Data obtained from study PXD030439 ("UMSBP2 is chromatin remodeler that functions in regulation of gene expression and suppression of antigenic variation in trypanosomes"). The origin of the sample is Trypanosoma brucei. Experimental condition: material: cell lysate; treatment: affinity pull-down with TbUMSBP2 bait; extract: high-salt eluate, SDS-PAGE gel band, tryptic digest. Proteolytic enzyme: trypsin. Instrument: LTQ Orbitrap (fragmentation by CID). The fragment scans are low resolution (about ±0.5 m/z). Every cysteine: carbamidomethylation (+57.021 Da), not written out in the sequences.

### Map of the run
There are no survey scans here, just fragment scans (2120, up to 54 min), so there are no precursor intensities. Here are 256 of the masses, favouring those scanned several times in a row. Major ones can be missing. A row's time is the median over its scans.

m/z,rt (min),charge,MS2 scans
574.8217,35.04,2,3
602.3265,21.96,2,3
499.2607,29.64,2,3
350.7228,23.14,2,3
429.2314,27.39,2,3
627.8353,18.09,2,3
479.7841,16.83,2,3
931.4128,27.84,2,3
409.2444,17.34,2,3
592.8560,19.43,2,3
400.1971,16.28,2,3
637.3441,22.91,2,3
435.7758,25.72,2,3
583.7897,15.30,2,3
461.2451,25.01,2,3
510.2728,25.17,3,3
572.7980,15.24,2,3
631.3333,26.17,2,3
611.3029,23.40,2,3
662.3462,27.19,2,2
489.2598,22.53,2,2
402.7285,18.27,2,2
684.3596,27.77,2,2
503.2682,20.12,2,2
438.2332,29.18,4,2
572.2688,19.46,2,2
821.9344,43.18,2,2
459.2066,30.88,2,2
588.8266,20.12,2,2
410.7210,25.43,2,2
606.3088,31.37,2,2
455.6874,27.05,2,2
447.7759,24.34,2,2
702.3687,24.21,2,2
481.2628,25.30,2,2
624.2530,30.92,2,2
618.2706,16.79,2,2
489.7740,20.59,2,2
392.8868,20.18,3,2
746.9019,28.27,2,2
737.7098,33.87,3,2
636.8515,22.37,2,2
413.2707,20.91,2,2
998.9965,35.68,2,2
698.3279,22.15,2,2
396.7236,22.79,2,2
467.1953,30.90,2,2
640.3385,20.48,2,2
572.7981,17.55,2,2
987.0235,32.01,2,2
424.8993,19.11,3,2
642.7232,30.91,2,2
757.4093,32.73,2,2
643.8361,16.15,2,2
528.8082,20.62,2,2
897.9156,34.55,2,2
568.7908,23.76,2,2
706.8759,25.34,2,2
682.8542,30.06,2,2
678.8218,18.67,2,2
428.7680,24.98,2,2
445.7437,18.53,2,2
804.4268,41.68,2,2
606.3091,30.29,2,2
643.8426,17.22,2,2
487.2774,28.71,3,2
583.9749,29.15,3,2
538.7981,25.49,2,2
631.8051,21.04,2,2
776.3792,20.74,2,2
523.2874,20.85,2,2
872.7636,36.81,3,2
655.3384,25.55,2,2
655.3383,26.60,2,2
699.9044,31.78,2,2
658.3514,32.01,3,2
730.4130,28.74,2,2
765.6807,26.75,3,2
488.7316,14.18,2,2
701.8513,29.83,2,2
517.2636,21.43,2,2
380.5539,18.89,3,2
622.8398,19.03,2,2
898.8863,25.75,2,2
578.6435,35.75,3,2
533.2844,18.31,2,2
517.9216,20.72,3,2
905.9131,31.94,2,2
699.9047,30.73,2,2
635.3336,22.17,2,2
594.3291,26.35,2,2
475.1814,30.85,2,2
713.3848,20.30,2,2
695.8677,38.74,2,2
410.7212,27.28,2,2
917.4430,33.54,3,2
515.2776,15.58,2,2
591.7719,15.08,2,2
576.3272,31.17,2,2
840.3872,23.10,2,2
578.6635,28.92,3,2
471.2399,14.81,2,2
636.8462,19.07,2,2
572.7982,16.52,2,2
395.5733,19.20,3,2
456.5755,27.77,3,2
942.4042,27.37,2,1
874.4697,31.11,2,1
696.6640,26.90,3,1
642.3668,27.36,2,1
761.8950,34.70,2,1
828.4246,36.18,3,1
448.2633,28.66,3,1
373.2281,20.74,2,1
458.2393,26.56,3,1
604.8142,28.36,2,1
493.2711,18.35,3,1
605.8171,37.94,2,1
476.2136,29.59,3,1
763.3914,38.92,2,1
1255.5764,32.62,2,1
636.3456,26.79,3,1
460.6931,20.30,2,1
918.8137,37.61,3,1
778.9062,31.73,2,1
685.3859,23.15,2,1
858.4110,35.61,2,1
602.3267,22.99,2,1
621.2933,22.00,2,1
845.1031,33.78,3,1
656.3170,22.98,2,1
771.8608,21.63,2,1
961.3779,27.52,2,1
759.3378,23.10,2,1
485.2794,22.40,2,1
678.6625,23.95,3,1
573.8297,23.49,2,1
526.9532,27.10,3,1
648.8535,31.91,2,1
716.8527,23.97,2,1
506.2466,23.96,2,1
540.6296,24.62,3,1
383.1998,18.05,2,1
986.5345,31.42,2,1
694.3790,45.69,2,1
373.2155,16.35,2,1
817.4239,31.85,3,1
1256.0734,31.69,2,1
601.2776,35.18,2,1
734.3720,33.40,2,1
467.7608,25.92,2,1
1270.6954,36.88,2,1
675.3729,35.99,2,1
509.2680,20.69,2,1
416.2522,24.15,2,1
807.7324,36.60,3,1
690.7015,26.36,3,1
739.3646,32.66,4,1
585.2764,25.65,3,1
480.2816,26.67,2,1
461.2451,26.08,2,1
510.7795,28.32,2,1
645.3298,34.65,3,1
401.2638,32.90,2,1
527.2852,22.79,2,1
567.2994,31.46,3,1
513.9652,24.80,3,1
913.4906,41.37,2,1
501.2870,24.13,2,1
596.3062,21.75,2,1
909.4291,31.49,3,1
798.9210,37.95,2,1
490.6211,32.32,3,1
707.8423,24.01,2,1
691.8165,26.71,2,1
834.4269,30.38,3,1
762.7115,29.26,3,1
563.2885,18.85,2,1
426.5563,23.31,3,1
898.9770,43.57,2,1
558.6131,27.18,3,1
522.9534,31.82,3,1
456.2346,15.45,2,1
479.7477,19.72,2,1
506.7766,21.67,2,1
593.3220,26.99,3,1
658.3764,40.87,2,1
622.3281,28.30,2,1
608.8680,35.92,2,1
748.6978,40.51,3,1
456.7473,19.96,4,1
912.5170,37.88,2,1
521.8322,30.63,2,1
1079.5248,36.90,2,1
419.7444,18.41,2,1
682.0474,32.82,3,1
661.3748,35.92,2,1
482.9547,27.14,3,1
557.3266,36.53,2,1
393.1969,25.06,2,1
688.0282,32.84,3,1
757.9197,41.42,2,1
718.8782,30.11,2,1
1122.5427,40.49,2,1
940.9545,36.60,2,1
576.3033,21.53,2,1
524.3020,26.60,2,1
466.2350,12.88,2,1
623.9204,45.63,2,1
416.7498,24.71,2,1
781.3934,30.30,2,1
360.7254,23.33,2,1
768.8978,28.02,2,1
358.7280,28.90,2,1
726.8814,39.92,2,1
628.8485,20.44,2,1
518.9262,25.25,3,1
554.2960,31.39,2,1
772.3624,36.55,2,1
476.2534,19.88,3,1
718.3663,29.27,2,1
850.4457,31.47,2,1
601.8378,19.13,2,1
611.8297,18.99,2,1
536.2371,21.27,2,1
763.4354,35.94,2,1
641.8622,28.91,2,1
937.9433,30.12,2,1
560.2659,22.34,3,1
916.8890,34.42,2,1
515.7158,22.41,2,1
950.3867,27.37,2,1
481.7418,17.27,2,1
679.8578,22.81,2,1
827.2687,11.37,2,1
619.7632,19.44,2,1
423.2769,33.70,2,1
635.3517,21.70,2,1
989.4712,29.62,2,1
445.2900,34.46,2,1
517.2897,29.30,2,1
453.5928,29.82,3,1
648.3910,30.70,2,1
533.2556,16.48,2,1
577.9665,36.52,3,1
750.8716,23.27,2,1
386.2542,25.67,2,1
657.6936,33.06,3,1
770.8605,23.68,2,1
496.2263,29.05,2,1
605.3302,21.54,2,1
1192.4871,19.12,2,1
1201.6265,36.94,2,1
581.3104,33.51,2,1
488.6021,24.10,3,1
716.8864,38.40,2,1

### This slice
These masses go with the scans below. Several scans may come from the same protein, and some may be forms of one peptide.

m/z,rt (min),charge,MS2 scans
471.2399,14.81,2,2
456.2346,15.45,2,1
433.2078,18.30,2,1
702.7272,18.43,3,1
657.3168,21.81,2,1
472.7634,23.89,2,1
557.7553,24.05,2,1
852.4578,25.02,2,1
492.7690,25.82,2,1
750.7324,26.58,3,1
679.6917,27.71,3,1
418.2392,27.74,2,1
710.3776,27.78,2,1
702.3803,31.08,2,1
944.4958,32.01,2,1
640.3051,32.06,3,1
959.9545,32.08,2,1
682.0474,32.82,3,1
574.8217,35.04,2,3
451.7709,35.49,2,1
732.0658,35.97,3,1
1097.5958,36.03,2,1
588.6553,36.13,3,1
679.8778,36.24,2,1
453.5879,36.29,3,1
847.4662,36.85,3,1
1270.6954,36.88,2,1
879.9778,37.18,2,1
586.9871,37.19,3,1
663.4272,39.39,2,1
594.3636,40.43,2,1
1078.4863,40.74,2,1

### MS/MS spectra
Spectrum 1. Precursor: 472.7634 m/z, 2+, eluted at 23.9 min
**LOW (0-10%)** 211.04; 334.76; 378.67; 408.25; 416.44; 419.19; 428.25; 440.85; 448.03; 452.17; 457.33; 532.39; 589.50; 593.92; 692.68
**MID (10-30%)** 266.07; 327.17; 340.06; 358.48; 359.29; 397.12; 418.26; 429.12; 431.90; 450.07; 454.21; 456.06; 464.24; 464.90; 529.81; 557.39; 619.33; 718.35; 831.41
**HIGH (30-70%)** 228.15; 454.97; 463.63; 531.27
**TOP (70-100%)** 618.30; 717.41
Ions assigned:
mz,ion
211.04,b2-NH3
228.15,b2
266.07,y4++
327.17,b3
359.29,y6++
397.12,b4-NH3
416.44,y7++
418.26,y3
463.63,p-H2O++
531.27,y4
532.39,y4 isotope
618.30,y5
619.33,y5 isotope
717.41,y6
718.35,y6 isotope
831.41,y7
Hits:
1. INVSLNER, probability 99%

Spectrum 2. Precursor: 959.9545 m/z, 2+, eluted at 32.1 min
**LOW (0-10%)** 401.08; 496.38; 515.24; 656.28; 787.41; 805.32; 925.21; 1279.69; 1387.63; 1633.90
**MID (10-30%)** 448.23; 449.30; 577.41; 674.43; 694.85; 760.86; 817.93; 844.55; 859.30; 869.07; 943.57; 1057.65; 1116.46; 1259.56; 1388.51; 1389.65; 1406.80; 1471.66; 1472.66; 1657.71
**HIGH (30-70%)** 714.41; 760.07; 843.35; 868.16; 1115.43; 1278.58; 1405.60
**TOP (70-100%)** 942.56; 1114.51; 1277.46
Ions assigned:
mz,ion
401.08,b4
448.23,y3
496.38,b5-H2O
577.41,y4
714.41,y5
760.07,y12++
787.41,b7-H2O
805.32,b7
843.35,y6
868.16,y14++
942.56,y7
943.57,y7 isotope
1057.65,y8
1114.51,y9
1115.43,y9 isotope
1259.56,y10-H2O
1277.46,y10
1278.58,y10 isotope
1387.63,y11-H2O
1388.51,y11-NH3
1405.60,y11
1406.80,y11 isotope
1471.66,b13
1472.66,b13 isotope
1633.90,y13
1657.71,b14
Hits:
1. AITDIQYGDVEHEWSR, probability 99%

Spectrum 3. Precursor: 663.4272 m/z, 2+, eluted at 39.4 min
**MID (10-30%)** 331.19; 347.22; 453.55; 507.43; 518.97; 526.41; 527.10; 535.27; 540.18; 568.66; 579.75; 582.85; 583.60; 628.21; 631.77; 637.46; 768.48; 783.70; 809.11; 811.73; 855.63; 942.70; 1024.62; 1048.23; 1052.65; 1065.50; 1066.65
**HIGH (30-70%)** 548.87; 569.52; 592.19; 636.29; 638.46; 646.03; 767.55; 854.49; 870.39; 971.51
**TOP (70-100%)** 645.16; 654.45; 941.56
Ions assigned:
mz,ion
347.22,y3
654.45,p-H2O++
783.70,y7
870.39,y8
971.51,y9
1024.62,y10-H2O
1052.65,a11
Hits:
1. VALATSLPLLTVK, probability 65%

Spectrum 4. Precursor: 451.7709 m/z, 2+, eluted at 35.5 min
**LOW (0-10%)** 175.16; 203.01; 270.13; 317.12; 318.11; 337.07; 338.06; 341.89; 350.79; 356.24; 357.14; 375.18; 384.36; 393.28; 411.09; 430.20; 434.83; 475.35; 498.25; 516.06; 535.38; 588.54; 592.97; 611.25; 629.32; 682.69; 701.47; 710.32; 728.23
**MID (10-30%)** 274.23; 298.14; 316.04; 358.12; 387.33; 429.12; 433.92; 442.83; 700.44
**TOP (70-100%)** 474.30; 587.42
Ions assigned:
mz,ion
203.01,b2
274.23,y2
298.14,b3-H2O
316.04,b3
350.79,y6++
387.33,y3
411.09,b4-H2O
429.12,b4
430.20,b4 isotope
442.83,p-H2O++
474.30,y4
475.35,y4 isotope
498.25,b5-H2O
516.06,b5
587.42,y5
588.54,y5 isotope
611.25,b6-H2O
629.32,b6
700.44,y6
701.47,y6 isotope
710.32,b7-H2O
728.23,b7
Hits:
1. DSILSLVR, probability 99%

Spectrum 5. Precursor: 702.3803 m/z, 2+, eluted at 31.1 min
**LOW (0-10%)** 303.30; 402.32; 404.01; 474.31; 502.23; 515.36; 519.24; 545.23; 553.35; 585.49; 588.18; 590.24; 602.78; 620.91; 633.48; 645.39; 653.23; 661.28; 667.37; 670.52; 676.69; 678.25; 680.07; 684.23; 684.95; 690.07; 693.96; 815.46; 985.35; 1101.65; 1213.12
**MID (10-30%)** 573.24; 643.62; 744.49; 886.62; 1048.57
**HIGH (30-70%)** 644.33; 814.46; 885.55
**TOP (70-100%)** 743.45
Ions assigned:
mz,ion
303.30,y2
402.32,y3
502.23,b5-NH3
515.36,y4
519.24,b5
573.24,b6-NH3
590.24,b6
644.33,b7-NH3
645.39,b7-NH3 isotope
661.28,b7
743.45,y6
744.49,y6 isotope
814.46,y7
815.46,y7 isotope
885.55,y8
886.62,y8 isotope
1048.57,y9
1101.65,b11
Hits:
1. LGANYAAPMLVQR, probability 99%

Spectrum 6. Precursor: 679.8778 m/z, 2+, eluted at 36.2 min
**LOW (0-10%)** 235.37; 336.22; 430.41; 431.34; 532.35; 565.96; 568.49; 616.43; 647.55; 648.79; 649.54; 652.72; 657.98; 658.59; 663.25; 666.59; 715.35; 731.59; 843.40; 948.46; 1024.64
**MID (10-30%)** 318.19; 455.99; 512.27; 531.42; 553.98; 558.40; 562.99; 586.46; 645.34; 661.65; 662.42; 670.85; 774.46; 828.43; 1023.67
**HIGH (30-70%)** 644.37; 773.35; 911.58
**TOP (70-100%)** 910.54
Ions assigned:
mz,ion
235.37,b2
318.19,b3-H2O
336.22,b3
430.41,y4
455.99,y8++
512.27,y9++
531.42,y5
532.35,y5 isotope
553.98,y10-H2O++
558.40,a5
562.99,y10++
568.49,b5-H2O
586.46,b5
644.37,y6
645.34,y6 isotope
670.85,p-H2O++
715.35,b6
773.35,y7
774.46,y7 isotope
828.43,b7
910.54,y8
911.58,y8 isotope
1023.67,y9
1024.64,y9 isotope
Hits:
1. SFTIHELTAALR, probability 99%

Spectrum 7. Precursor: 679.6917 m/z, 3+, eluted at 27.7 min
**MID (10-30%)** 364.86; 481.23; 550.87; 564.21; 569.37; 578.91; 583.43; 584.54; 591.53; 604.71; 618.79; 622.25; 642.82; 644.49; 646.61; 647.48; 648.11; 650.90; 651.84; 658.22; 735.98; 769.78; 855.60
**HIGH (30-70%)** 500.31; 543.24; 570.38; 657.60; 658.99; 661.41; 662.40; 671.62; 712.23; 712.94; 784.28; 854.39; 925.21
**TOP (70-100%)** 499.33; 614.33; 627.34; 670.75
Ions assigned:
mz,ion
499.33,y5
543.24,b6
570.38,y6
578.91,y12++
614.33,b7
627.34,b14++
712.23,y15++
769.78,b17++
Hits:
1. VSPSTAAPAVTEAAVDAPTGPK, probability 90%

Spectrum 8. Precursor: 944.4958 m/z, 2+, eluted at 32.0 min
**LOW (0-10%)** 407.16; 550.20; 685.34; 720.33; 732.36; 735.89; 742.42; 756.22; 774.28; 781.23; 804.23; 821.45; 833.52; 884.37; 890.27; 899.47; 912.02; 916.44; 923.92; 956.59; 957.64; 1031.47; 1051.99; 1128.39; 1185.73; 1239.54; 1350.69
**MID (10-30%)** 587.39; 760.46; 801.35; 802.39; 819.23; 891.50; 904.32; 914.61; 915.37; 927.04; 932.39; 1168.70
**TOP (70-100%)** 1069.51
Ions assigned:
mz,ion
407.16,b3
685.34,y6-H2O
720.33,b7
742.42,y7-H2O
760.46,y7
801.35,b8-H2O
802.39,b8-NH3
819.23,b8
821.45,y16++
914.61,b9-H2O
932.39,b9
956.59,y9
1069.51,y10
1128.39,b11
1168.70,y11
1185.73,b12
1239.54,y12
1350.69,y13-NH3
Hits:
1. VFCGGQAVLPVGQSDVVR, probability 90%

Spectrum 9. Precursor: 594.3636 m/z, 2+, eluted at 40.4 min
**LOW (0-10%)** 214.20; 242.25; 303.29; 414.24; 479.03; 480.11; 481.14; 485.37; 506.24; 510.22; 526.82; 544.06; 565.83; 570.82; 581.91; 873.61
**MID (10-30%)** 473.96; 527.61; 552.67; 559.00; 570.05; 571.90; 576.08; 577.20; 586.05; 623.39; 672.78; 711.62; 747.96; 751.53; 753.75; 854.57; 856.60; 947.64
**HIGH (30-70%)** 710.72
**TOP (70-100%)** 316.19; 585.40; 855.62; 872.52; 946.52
Ions assigned:
mz,ion
214.20,a2
242.25,b2
316.19,y3
473.96,y9++
485.37,b9++
585.40,p-H2O++
623.39,y6
854.57,b8-H2O
872.52,b8
873.61,b8 isotope
946.52,y9
947.64,y9 isotope
Hits:
1. QIPILHGLPSL, probability 55%

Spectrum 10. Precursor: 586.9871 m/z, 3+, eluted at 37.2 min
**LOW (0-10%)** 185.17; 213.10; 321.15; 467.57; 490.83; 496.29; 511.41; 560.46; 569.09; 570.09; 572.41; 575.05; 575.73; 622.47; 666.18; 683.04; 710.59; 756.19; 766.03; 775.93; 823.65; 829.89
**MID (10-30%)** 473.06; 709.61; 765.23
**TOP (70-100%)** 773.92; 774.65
Ions assigned:
mz,ion
185.17,a2
213.10,b2
575.73,b11++
709.61,y13++
765.23,y14-H2O++ or y14-NH3++
773.92,y14++
823.65,y15++
Hits:
1. LVESSAETLYGLIHAR, probability 90%

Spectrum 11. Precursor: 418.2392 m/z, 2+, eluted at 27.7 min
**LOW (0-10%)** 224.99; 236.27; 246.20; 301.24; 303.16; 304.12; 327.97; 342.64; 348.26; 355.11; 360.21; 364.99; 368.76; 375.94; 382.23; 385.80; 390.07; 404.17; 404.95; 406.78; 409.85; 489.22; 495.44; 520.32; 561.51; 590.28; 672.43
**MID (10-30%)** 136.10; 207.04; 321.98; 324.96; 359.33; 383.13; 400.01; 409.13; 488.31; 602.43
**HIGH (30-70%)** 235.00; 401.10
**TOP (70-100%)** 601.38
Ions assigned:
mz,ion
207.04,a2
235.00,b2
246.20,y2
301.24,y5++
348.26,b3
359.33,y3
409.13,p-H2O++
488.31,y4
489.22,y4 isotope
590.28,b5
601.38,y5
602.43,y5 isotope
672.43,y6
Hits:
1. YALELAR, probability 99%

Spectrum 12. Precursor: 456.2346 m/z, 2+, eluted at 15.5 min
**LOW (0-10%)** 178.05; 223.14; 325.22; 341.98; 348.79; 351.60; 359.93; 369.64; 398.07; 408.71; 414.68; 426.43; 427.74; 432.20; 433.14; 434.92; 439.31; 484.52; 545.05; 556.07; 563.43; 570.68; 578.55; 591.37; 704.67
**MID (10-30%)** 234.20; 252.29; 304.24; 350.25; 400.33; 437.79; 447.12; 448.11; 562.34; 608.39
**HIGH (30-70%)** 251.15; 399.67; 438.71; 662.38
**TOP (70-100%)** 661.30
Ions assigned:
mz,ion
223.14,a2
234.20,b2-NH3
251.15,b2
304.24,y2
350.25,b3
399.67,y6++
433.14,y3
447.12,p-H2O++
562.34,y4
563.43,y4 isotope
608.39,b5
661.30,y5
662.38,y5 isotope
Hits:
1. LHVEEER, probability 99%

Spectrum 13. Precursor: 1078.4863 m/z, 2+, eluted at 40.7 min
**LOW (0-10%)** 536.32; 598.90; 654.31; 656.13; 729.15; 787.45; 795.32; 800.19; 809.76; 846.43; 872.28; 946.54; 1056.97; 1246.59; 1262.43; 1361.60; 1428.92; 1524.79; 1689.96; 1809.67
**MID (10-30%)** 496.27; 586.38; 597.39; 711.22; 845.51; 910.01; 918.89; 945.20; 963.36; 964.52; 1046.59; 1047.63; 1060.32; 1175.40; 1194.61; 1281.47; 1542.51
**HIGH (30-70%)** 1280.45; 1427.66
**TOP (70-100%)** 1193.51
Ions assigned:
mz,ion
586.38,a5
597.39,y11++
711.22,b6-H2O
729.15,b6
795.32,y7
845.51,y15++
910.01,y16-H2O++ or y8
918.89,y16++
945.20,b8-H2O
963.36,b8
964.52,b8 isotope
1060.32,b9
1175.40,y11-H2O
1193.51,y11
1194.61,y11 isotope
1246.59,b11
1262.43,y12-H2O
1280.45,y12
1281.47,y12 isotope
1361.60,b12
1427.66,y13
1542.51,y14
1809.67,b16
Hits:
1. GYVFFDFSPGEDSVM(ox)DSIK, probability 99%

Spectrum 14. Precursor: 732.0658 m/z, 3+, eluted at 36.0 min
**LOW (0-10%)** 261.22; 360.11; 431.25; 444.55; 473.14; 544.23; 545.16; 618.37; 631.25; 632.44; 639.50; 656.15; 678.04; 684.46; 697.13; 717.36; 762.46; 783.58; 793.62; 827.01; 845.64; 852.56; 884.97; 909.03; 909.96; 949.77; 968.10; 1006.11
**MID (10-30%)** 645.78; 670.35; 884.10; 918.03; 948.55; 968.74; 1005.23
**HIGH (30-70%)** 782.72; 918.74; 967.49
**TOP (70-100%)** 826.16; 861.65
Ions assigned:
mz,ion
360.11,b3
473.14,b4
544.23,b5
631.25,b6
684.46,y12++
782.72,y14++
826.16,y15++
861.65,y16++
884.10,b9
884.97,b9 isotope
909.03,y17-H2O++
918.03,y17++
967.49,y18++
Hits:
1. LFVIASPVGPYYPSGM(ox)KPVR, probability 90%

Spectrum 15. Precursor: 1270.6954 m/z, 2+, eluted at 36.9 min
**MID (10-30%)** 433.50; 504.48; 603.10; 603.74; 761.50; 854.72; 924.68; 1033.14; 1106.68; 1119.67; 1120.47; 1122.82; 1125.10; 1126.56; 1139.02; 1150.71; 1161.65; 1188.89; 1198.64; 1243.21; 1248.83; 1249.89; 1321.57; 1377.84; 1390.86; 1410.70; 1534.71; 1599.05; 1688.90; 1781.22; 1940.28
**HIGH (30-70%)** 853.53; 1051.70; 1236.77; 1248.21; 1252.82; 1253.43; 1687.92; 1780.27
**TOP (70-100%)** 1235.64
Ions assigned:
mz,ion
433.50,y5
504.48,y6
761.50,y9
853.53,b7
854.72,b7 isotope
1051.70,b9
1119.67,y13
1122.82,a10
1150.71,b10
1390.86,y16
1687.92,y19
1688.90,y19 isotope
1780.27,b17
1781.22,b17 isotope
1940.28,y21-NH3
Hits:
1. GYSLYLRPTVIGTGSTLSAVAGSAAK, probability 90%

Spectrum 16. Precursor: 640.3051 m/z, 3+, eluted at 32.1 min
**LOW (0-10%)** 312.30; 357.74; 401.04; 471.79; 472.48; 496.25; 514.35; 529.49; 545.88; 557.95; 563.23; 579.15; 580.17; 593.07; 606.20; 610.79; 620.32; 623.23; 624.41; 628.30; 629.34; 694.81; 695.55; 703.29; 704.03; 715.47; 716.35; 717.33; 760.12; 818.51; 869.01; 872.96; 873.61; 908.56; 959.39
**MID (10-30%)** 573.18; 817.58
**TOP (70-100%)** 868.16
Ions assigned:
mz,ion
471.79,y7++
514.35,b5
557.95,y9++
573.18,y14-H2O+++
579.15,y14+++
624.41,b6-H2O
703.29,y11++
760.12,y12++
817.58,y13++
868.16,y14++
Hits:
1. AITDIQYGDVEHEWSR, probability 99%

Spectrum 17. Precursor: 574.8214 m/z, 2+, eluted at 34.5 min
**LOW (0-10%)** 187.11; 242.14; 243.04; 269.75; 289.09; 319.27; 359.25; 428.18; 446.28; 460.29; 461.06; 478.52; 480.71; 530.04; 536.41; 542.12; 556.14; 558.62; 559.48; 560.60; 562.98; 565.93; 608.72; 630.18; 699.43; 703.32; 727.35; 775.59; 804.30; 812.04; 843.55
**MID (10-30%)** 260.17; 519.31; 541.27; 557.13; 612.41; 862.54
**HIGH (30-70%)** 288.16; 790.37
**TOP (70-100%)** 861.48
Ions assigned:
mz,ion
260.17,a2
288.16,b2
319.27,y3
359.25,b3
428.18,b4-H2O
446.28,b4
519.31,y5
541.27,b5-H2O
542.12,b5-H2O isotope
559.48,b5
560.60,b5 isotope
565.93,p-H2O++
612.41,b6-H2O
630.18,b6
699.43,b7-H2O
703.32,y7
790.37,y8
843.55,y9-H2O
861.48,y9
862.54,y9 isotope
Hits:
1. TWASLASIATK, probability 99%

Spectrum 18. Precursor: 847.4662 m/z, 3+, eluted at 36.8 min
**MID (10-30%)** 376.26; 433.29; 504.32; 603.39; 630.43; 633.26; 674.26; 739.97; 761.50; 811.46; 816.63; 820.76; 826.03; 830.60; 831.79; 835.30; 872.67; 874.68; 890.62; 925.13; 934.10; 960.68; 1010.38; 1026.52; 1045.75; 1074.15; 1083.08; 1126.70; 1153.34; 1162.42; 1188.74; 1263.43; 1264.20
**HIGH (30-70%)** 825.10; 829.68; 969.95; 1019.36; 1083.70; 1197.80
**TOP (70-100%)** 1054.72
Same neutral mass as scan 15, at another charge and at about the same time. Recurring here: scan 15's y5, y6 and y9.
Ions assigned:
mz,ion
376.26,y4
433.29,y5
504.32,y6
603.39,y7
630.43,y15-H2O++
739.97,b14++
761.50,y9
825.10,b16-H2O++
874.68,y10
890.62,b17++
925.13,b18-H2O++
934.10,b18++
960.68,b19-H2O++
969.95,b19++
1019.36,b20++
1045.75,b21-H2O++
1054.72,b21++
1074.15,b22-H2O++
1083.08,b22++
1126.70,b23++
1153.34,b24-H2O++
1162.42,b24++
1188.74,b25-H2O++
1197.80,b25++
Hits:
1. GYSLYLRPTVIGTGSTLSAVAGSAAK, probability 90%

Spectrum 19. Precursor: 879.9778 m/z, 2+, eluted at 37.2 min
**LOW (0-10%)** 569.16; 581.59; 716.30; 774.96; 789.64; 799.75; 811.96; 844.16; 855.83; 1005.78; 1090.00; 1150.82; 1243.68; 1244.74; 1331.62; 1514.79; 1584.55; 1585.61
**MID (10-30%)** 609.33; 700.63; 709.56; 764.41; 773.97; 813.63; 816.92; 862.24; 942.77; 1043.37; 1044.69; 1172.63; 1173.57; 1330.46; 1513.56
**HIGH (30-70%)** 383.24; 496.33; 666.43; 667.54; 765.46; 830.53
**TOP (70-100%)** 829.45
Ions assigned:
mz,ion
383.24,y3
496.33,y4
569.16,b6-H2O
609.33,y5
666.43,y6
700.63,y13-H2O++
709.56,y13++
716.30,b7
773.97,y14++
829.45,y7
830.53,y7 isotope
942.77,y8
1043.37,y9
1172.63,y10
1243.68,y11
1330.46,y12
1331.62,y12 isotope
1513.56,b14
Hits:
1. LVESSAETLYGLIHAR, probability 99%

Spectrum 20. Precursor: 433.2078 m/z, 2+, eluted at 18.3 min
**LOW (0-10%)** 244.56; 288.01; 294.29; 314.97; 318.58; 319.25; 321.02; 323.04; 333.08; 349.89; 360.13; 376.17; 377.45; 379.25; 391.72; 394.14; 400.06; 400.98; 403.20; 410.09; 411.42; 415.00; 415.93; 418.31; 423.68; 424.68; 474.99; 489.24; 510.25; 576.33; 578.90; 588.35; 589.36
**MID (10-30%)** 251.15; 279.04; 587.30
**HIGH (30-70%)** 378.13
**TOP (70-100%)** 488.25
Ions assigned:
mz,ion
251.15,a2
279.04,b2
360.13,b3-H2O
378.13,b3
379.25,b3 isotope
488.25,y4
489.24,y4 isotope
587.30,y5
588.35,y5 isotope
Hits:
1. DYVPSER, probability 70%

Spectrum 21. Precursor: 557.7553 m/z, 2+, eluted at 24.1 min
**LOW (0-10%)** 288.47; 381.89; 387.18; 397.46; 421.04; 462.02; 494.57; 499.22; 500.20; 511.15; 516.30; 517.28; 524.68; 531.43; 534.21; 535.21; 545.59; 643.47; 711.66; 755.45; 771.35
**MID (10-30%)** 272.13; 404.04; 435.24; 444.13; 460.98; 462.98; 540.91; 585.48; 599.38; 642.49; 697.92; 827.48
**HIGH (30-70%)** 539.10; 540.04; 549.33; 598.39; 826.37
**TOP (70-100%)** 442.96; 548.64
Ions assigned:
mz,ion
272.13,y2
387.18,b3-NH3
404.04,b3
435.24,y3
499.22,b4-H2O
500.20,b4-NH3
548.64,p-H2O++
598.39,y4
599.38,y4 isotope
826.37,y6
827.48,y6 isotope
Hits:
1. CQDIYYPR, probability 99%

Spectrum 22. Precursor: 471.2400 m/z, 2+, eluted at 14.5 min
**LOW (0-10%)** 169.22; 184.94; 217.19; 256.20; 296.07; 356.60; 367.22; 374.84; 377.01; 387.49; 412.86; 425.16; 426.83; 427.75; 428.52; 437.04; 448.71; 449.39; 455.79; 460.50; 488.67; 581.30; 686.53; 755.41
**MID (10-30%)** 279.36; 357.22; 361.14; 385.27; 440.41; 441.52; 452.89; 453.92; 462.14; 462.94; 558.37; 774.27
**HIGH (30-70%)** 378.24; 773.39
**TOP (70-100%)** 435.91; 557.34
Ions assigned:
mz,ion
169.22,b2
256.20,b3
279.36,y5++
357.22,a4
361.14,y3
367.22,b4-H2O
378.24,y7-H2O++
385.27,b4
387.49,y7++
435.91,y8++
460.50,y4
462.14,p-H2O++
557.34,y5
558.37,y5 isotope
581.30,b6
686.53,y6
755.41,y7-H2O
773.39,y7
774.27,y7 isotope
Hits:
1. APSEPVGER, probability 99%

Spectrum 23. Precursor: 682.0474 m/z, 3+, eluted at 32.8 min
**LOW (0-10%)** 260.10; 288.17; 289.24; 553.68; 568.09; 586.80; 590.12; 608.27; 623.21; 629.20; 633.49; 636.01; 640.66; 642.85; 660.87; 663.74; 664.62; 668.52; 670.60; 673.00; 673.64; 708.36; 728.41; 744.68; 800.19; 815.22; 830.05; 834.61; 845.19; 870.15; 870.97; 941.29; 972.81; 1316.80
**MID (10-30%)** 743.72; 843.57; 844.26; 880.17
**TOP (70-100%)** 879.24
Ions assigned:
mz,ion
288.17,b2
664.62,y12++
708.36,y13++
728.41,y6
743.72,y14++
800.19,y15++
843.57,y16++
870.15,y17-H2O++
879.24,y17++
Hits:
1. TWASLASIATKGEQRPSIK, probability 99%

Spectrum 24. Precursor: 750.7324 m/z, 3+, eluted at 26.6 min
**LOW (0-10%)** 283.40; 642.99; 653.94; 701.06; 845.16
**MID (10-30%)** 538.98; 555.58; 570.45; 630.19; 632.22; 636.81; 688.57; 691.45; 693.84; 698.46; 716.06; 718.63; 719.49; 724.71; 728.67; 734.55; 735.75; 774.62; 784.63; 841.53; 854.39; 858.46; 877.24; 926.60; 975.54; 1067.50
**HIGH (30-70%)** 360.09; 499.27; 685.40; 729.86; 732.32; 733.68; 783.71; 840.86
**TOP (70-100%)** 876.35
Compared with scan 7, the neutral mass is about 213.12 Da heavier. Shared peaks include scan 7's y5 and y6. Moved by the same mass, divided by the ion's charge: scan 7's b14++ to 733.68 (b16++ here), b17++ to 876.35 (b19++ here).
Ions assigned:
mz,ion
499.27,y5
538.98,b12-H2O++
570.45,y6
653.94,b14-H2O++
685.40,y7 or b7
698.46,b15++
733.68,b16++
774.62,b17-H2O++ or y17-H2O++
783.71,y17++ or b17++
840.86,b18++
876.35,b19++
926.60,y10
975.54,b21++
Hits:
1. GRVSPSTAAPAVTEAAVDAPTGPK, probability 90%

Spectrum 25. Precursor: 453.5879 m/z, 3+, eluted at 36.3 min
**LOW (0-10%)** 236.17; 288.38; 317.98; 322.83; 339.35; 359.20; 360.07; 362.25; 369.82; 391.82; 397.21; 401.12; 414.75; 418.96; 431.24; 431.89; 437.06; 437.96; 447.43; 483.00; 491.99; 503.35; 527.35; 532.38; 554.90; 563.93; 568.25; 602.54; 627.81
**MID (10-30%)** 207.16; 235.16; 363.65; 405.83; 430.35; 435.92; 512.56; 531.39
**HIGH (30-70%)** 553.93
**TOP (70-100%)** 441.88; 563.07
Same neutral mass as scan 6, at another charge and at about the same time. The peaks in common include that scan's b2, y4, y5, y9++ and y10++.
Ions assigned:
mz,ion
207.16,a2
235.16,b2
288.38,y2
322.83,y6++
359.20,y3
405.83,b7-H2O++
430.35,y4
512.56,y9++
531.39,y5
532.38,y5 isotope
553.93,y10-H2O++
563.07,y10++
Hits:
1. SFTIHELTAALR, probability 99%

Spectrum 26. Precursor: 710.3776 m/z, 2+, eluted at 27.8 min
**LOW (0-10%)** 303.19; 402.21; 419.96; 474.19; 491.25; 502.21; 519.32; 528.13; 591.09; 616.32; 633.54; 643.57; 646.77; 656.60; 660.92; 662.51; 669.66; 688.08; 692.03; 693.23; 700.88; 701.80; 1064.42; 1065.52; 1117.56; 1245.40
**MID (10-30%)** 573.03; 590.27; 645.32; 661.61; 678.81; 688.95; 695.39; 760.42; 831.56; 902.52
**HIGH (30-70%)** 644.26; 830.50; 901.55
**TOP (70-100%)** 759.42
Compared with scan 5, the neutral mass is about 15.99 Da heavier. The peaks in common include scan 5's b5, b6, y2 and y3. Moved by the same mass: that scan's b11 to 1117.56, y6 to 759.42, y7 to 830.50, y8 to 901.55.
Ions assigned:
mz,ion
303.19,y2
402.21,y3
491.25,a5
502.21,b5-NH3
519.32,b5
590.27,b6
591.09,b6 isotope
644.26,y5-H2O or b7-NH3
759.42,y6
760.42,y6 isotope
830.50,y7
831.56,y7 isotope
901.55,y8
902.52,y8 isotope
1117.56,b11
Hits:
1. LGANYAAPM(ox)LVQR, probability 99%

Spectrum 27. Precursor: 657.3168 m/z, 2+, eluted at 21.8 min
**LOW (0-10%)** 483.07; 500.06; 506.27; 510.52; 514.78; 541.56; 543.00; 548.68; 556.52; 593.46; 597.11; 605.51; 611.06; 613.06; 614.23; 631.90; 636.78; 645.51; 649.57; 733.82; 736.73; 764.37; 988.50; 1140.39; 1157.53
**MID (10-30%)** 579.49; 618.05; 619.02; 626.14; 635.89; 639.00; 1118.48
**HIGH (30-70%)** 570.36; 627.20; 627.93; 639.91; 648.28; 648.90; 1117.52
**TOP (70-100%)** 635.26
Ions assigned: none
Hits: no confident match

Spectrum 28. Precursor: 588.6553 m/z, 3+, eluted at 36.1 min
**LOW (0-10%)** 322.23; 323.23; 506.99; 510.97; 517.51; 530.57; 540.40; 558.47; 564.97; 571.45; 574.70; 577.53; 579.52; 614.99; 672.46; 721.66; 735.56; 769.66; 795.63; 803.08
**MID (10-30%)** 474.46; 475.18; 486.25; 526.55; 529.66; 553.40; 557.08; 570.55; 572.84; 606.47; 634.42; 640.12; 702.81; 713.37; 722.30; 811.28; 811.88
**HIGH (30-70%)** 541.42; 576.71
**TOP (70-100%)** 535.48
Ions assigned:
mz,ion
322.23,y2
486.25,b5
526.55,y9++
535.48,y4
557.08,b12-H2O++
606.47,b13-H2O++
634.42,y5
640.12,y12++
672.46,b14++
713.37,b8
722.30,b15++
735.56,y6
795.63,b16++
811.88,y15++
Hits:
1. AAPFVVGASQTTVNVFR, probability 90%

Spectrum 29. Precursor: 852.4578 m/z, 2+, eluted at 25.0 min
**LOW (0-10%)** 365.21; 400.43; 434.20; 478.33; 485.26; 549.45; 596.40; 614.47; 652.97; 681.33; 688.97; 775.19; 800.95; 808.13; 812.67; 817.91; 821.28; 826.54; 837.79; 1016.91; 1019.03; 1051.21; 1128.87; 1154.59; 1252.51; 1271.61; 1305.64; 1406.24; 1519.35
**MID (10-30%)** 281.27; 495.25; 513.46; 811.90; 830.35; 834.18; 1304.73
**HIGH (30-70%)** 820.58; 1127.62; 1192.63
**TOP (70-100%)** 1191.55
Ions assigned:
mz,ion
281.27,b3-H2O
400.43,b4
434.20,y4
485.26,a5
495.25,b5-H2O
513.46,b5
549.45,y5
596.40,y11++
652.97,y12++
681.33,b7
1127.62,a11
1191.55,y11
1192.63,y11 isotope
1252.51,b12-H2O
1304.73,y12
1305.64,y12 isotope
Hits:
1. GKLTIPAM(ox)NVNDSVTK, probability 90%

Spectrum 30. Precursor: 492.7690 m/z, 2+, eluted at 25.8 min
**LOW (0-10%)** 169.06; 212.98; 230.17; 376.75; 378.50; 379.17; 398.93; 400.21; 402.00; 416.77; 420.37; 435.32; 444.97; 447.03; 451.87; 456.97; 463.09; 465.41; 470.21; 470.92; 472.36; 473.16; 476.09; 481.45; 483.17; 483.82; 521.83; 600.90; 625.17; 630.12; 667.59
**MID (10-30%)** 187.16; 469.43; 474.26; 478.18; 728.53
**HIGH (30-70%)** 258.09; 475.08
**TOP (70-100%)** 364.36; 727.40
Ions assigned:
mz,ion
230.17,a2
258.09,b2
364.36,y8++
400.21,y4-NH3
469.43,b5
625.17,b7
727.40,y8
728.53,y8 isotope
Hits:
1. AWPGGVGNVK, probability 99%

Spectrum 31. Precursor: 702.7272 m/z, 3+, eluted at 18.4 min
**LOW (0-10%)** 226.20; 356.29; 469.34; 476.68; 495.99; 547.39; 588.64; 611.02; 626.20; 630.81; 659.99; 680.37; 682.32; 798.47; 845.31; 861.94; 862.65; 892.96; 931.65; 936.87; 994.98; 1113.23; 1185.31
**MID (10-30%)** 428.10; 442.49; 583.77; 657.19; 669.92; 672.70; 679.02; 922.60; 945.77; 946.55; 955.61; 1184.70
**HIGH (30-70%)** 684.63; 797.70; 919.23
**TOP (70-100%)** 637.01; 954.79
Ions assigned:
mz,ion
356.29,a4
442.49,y4
469.34,y14+++
583.77,b12-H2O++
611.02,y12++
637.01,y19+++
669.92,y20+++
680.37,y7-NH3
797.70,y16++
861.94,y17++
919.23,y18++
922.60,y9
945.77,y19-H2O++
954.79,y19++
1184.70,b12
Hits:
1. VVANESTANKVAPKPASPPTK, probability 90%

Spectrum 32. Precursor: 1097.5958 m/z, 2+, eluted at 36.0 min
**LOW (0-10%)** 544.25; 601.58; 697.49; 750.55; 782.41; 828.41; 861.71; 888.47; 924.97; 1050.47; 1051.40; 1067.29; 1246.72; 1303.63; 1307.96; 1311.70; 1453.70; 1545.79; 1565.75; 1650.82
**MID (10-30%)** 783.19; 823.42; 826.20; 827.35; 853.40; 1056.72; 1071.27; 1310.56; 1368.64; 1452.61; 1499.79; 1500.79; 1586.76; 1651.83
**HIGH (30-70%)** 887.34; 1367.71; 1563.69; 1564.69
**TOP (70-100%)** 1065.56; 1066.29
Same neutral mass as scan 14, at another charge and at about the same time. The peaks in common include scan 14's b5, y14++, y15++ and y16++.
Ions assigned:
mz,ion
544.25,b5
782.41,y14++
826.20,y15++
861.71,y16++
887.34,y8
888.47,y8 isotope
1050.47,y9
1051.40,y9 isotope
1310.56,y11
1311.70,y11 isotope
1367.71,y12
1368.64,y12 isotope
1545.79,y14-H2O
1563.69,y14
1564.69,y14 isotope
1650.82,y15
Hits:
1. LFVIASPVGPYYPSGM(ox)KPVR, probability 90%

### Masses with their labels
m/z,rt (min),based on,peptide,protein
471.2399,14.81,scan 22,APSEPVGER,Tb06.26G9.840
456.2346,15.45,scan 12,LHVEEER,30M24.285
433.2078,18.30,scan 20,DYVPSER (uncertain),"30M24.285, if the peptide is right"
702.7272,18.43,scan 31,VVANESTANKVAPKPASPPTK,Tb06.26G9.840
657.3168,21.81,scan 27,unlabelled,-
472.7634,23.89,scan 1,INVSLNER,Dihydrolipoyl dehydrogenase (Q381B3)
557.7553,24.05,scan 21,CQDIYYPR,Casein kinase II subunit beta (Q383J7)
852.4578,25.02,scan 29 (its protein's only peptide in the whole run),GKLTIPAM(ox)NVNDSVTK,Adenosylhomocysteinase (Q383X0) (rests on one peptide)
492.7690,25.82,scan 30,AWPGGVGNVK,30M24.285
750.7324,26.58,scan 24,GRVSPSTAAPAVTEAAVDAPTGPK,Tb06.26G9.840
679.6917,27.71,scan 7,VSPSTAAPAVTEAAVDAPTGPK,Tb06.26G9.840
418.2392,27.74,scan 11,YALELAR,Tb06.5F5.290
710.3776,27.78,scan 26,LGANYAAPM(ox)LVQR,30M24.285
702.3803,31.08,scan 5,LGANYAAPMLVQR,30M24.285
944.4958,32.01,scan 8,VFCGGQAVLPVGQSDVVR,Casein kinase II subunit beta (Q383J7)
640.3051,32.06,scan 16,AITDIQYGDVEHEWSR,30M24.285
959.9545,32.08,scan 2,AITDIQYGDVEHEWSR,30M24.285
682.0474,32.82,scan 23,TWASLASIATKGEQRPSIK,Tb06.26G9.840
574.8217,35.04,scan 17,TWASLASIATK,Tb06.26G9.840
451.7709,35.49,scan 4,DSILSLVR,30M24.285
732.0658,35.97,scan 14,LFVIASPVGPYYPSGM(ox)KPVR,30M24.285
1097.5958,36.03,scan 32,LFVIASPVGPYYPSGM(ox)KPVR,30M24.285
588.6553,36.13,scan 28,AAPFVVGASQTTVNVFR,Tb06.26G9.840
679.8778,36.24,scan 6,SFTIHELTAALR,30M24.285
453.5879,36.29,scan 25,SFTIHELTAALR,30M24.285
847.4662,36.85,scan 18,GYSLYLRPTVIGTGSTLSAVAGSAAK,30M24.285
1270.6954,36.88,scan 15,GYSLYLRPTVIGTGSTLSAVAGSAAK,30M24.285
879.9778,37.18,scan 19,LVESSAETLYGLIHAR,Casein kinase II subunit beta (Q383J7)
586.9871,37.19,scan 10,LVESSAETLYGLIHAR,Casein kinase II subunit beta (Q383J7)
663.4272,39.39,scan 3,VALATSLPLLTVK (uncertain),"Radial spoke head protein 9 homolog (Q386Q6), if the peptide is right"
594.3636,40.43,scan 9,QIPILHGLPSL (uncertain),"Tb06.5F5.290, if the peptide is right"
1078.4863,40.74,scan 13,GYVFFDFSPGEDSVM(ox)DSIK,Tb06.26G9.840

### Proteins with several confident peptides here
- Scans 2, 4, 5, 6, 12, 14, 15, 16, 18, 25, 26, 30 and 32: 8 peptides of Branched-chain amino acid aminotransferase, putative (30M24.285, Q586R0). These scans cover residues 135-187, 190-212, 270-277, 288-299 and 346-361 of its 367 residues. Scan 20 may belong here too.
- Scans 7, 13, 17, 22, 23, 24, 28 and 31: 8 peptides of RNA-binding protein (Tb06.26G9.840, Q587B0). These scans cover residues 184-247, 269-277 and 312-347 of its 352 residues.
- Scans 8, 10, 19 and 21: 3 peptides of Casein kinase II subunit beta (Tb11.01.2590, Q383J7). These scans cover residues 90-105, 131-148 and 159-166 of its 294 residues.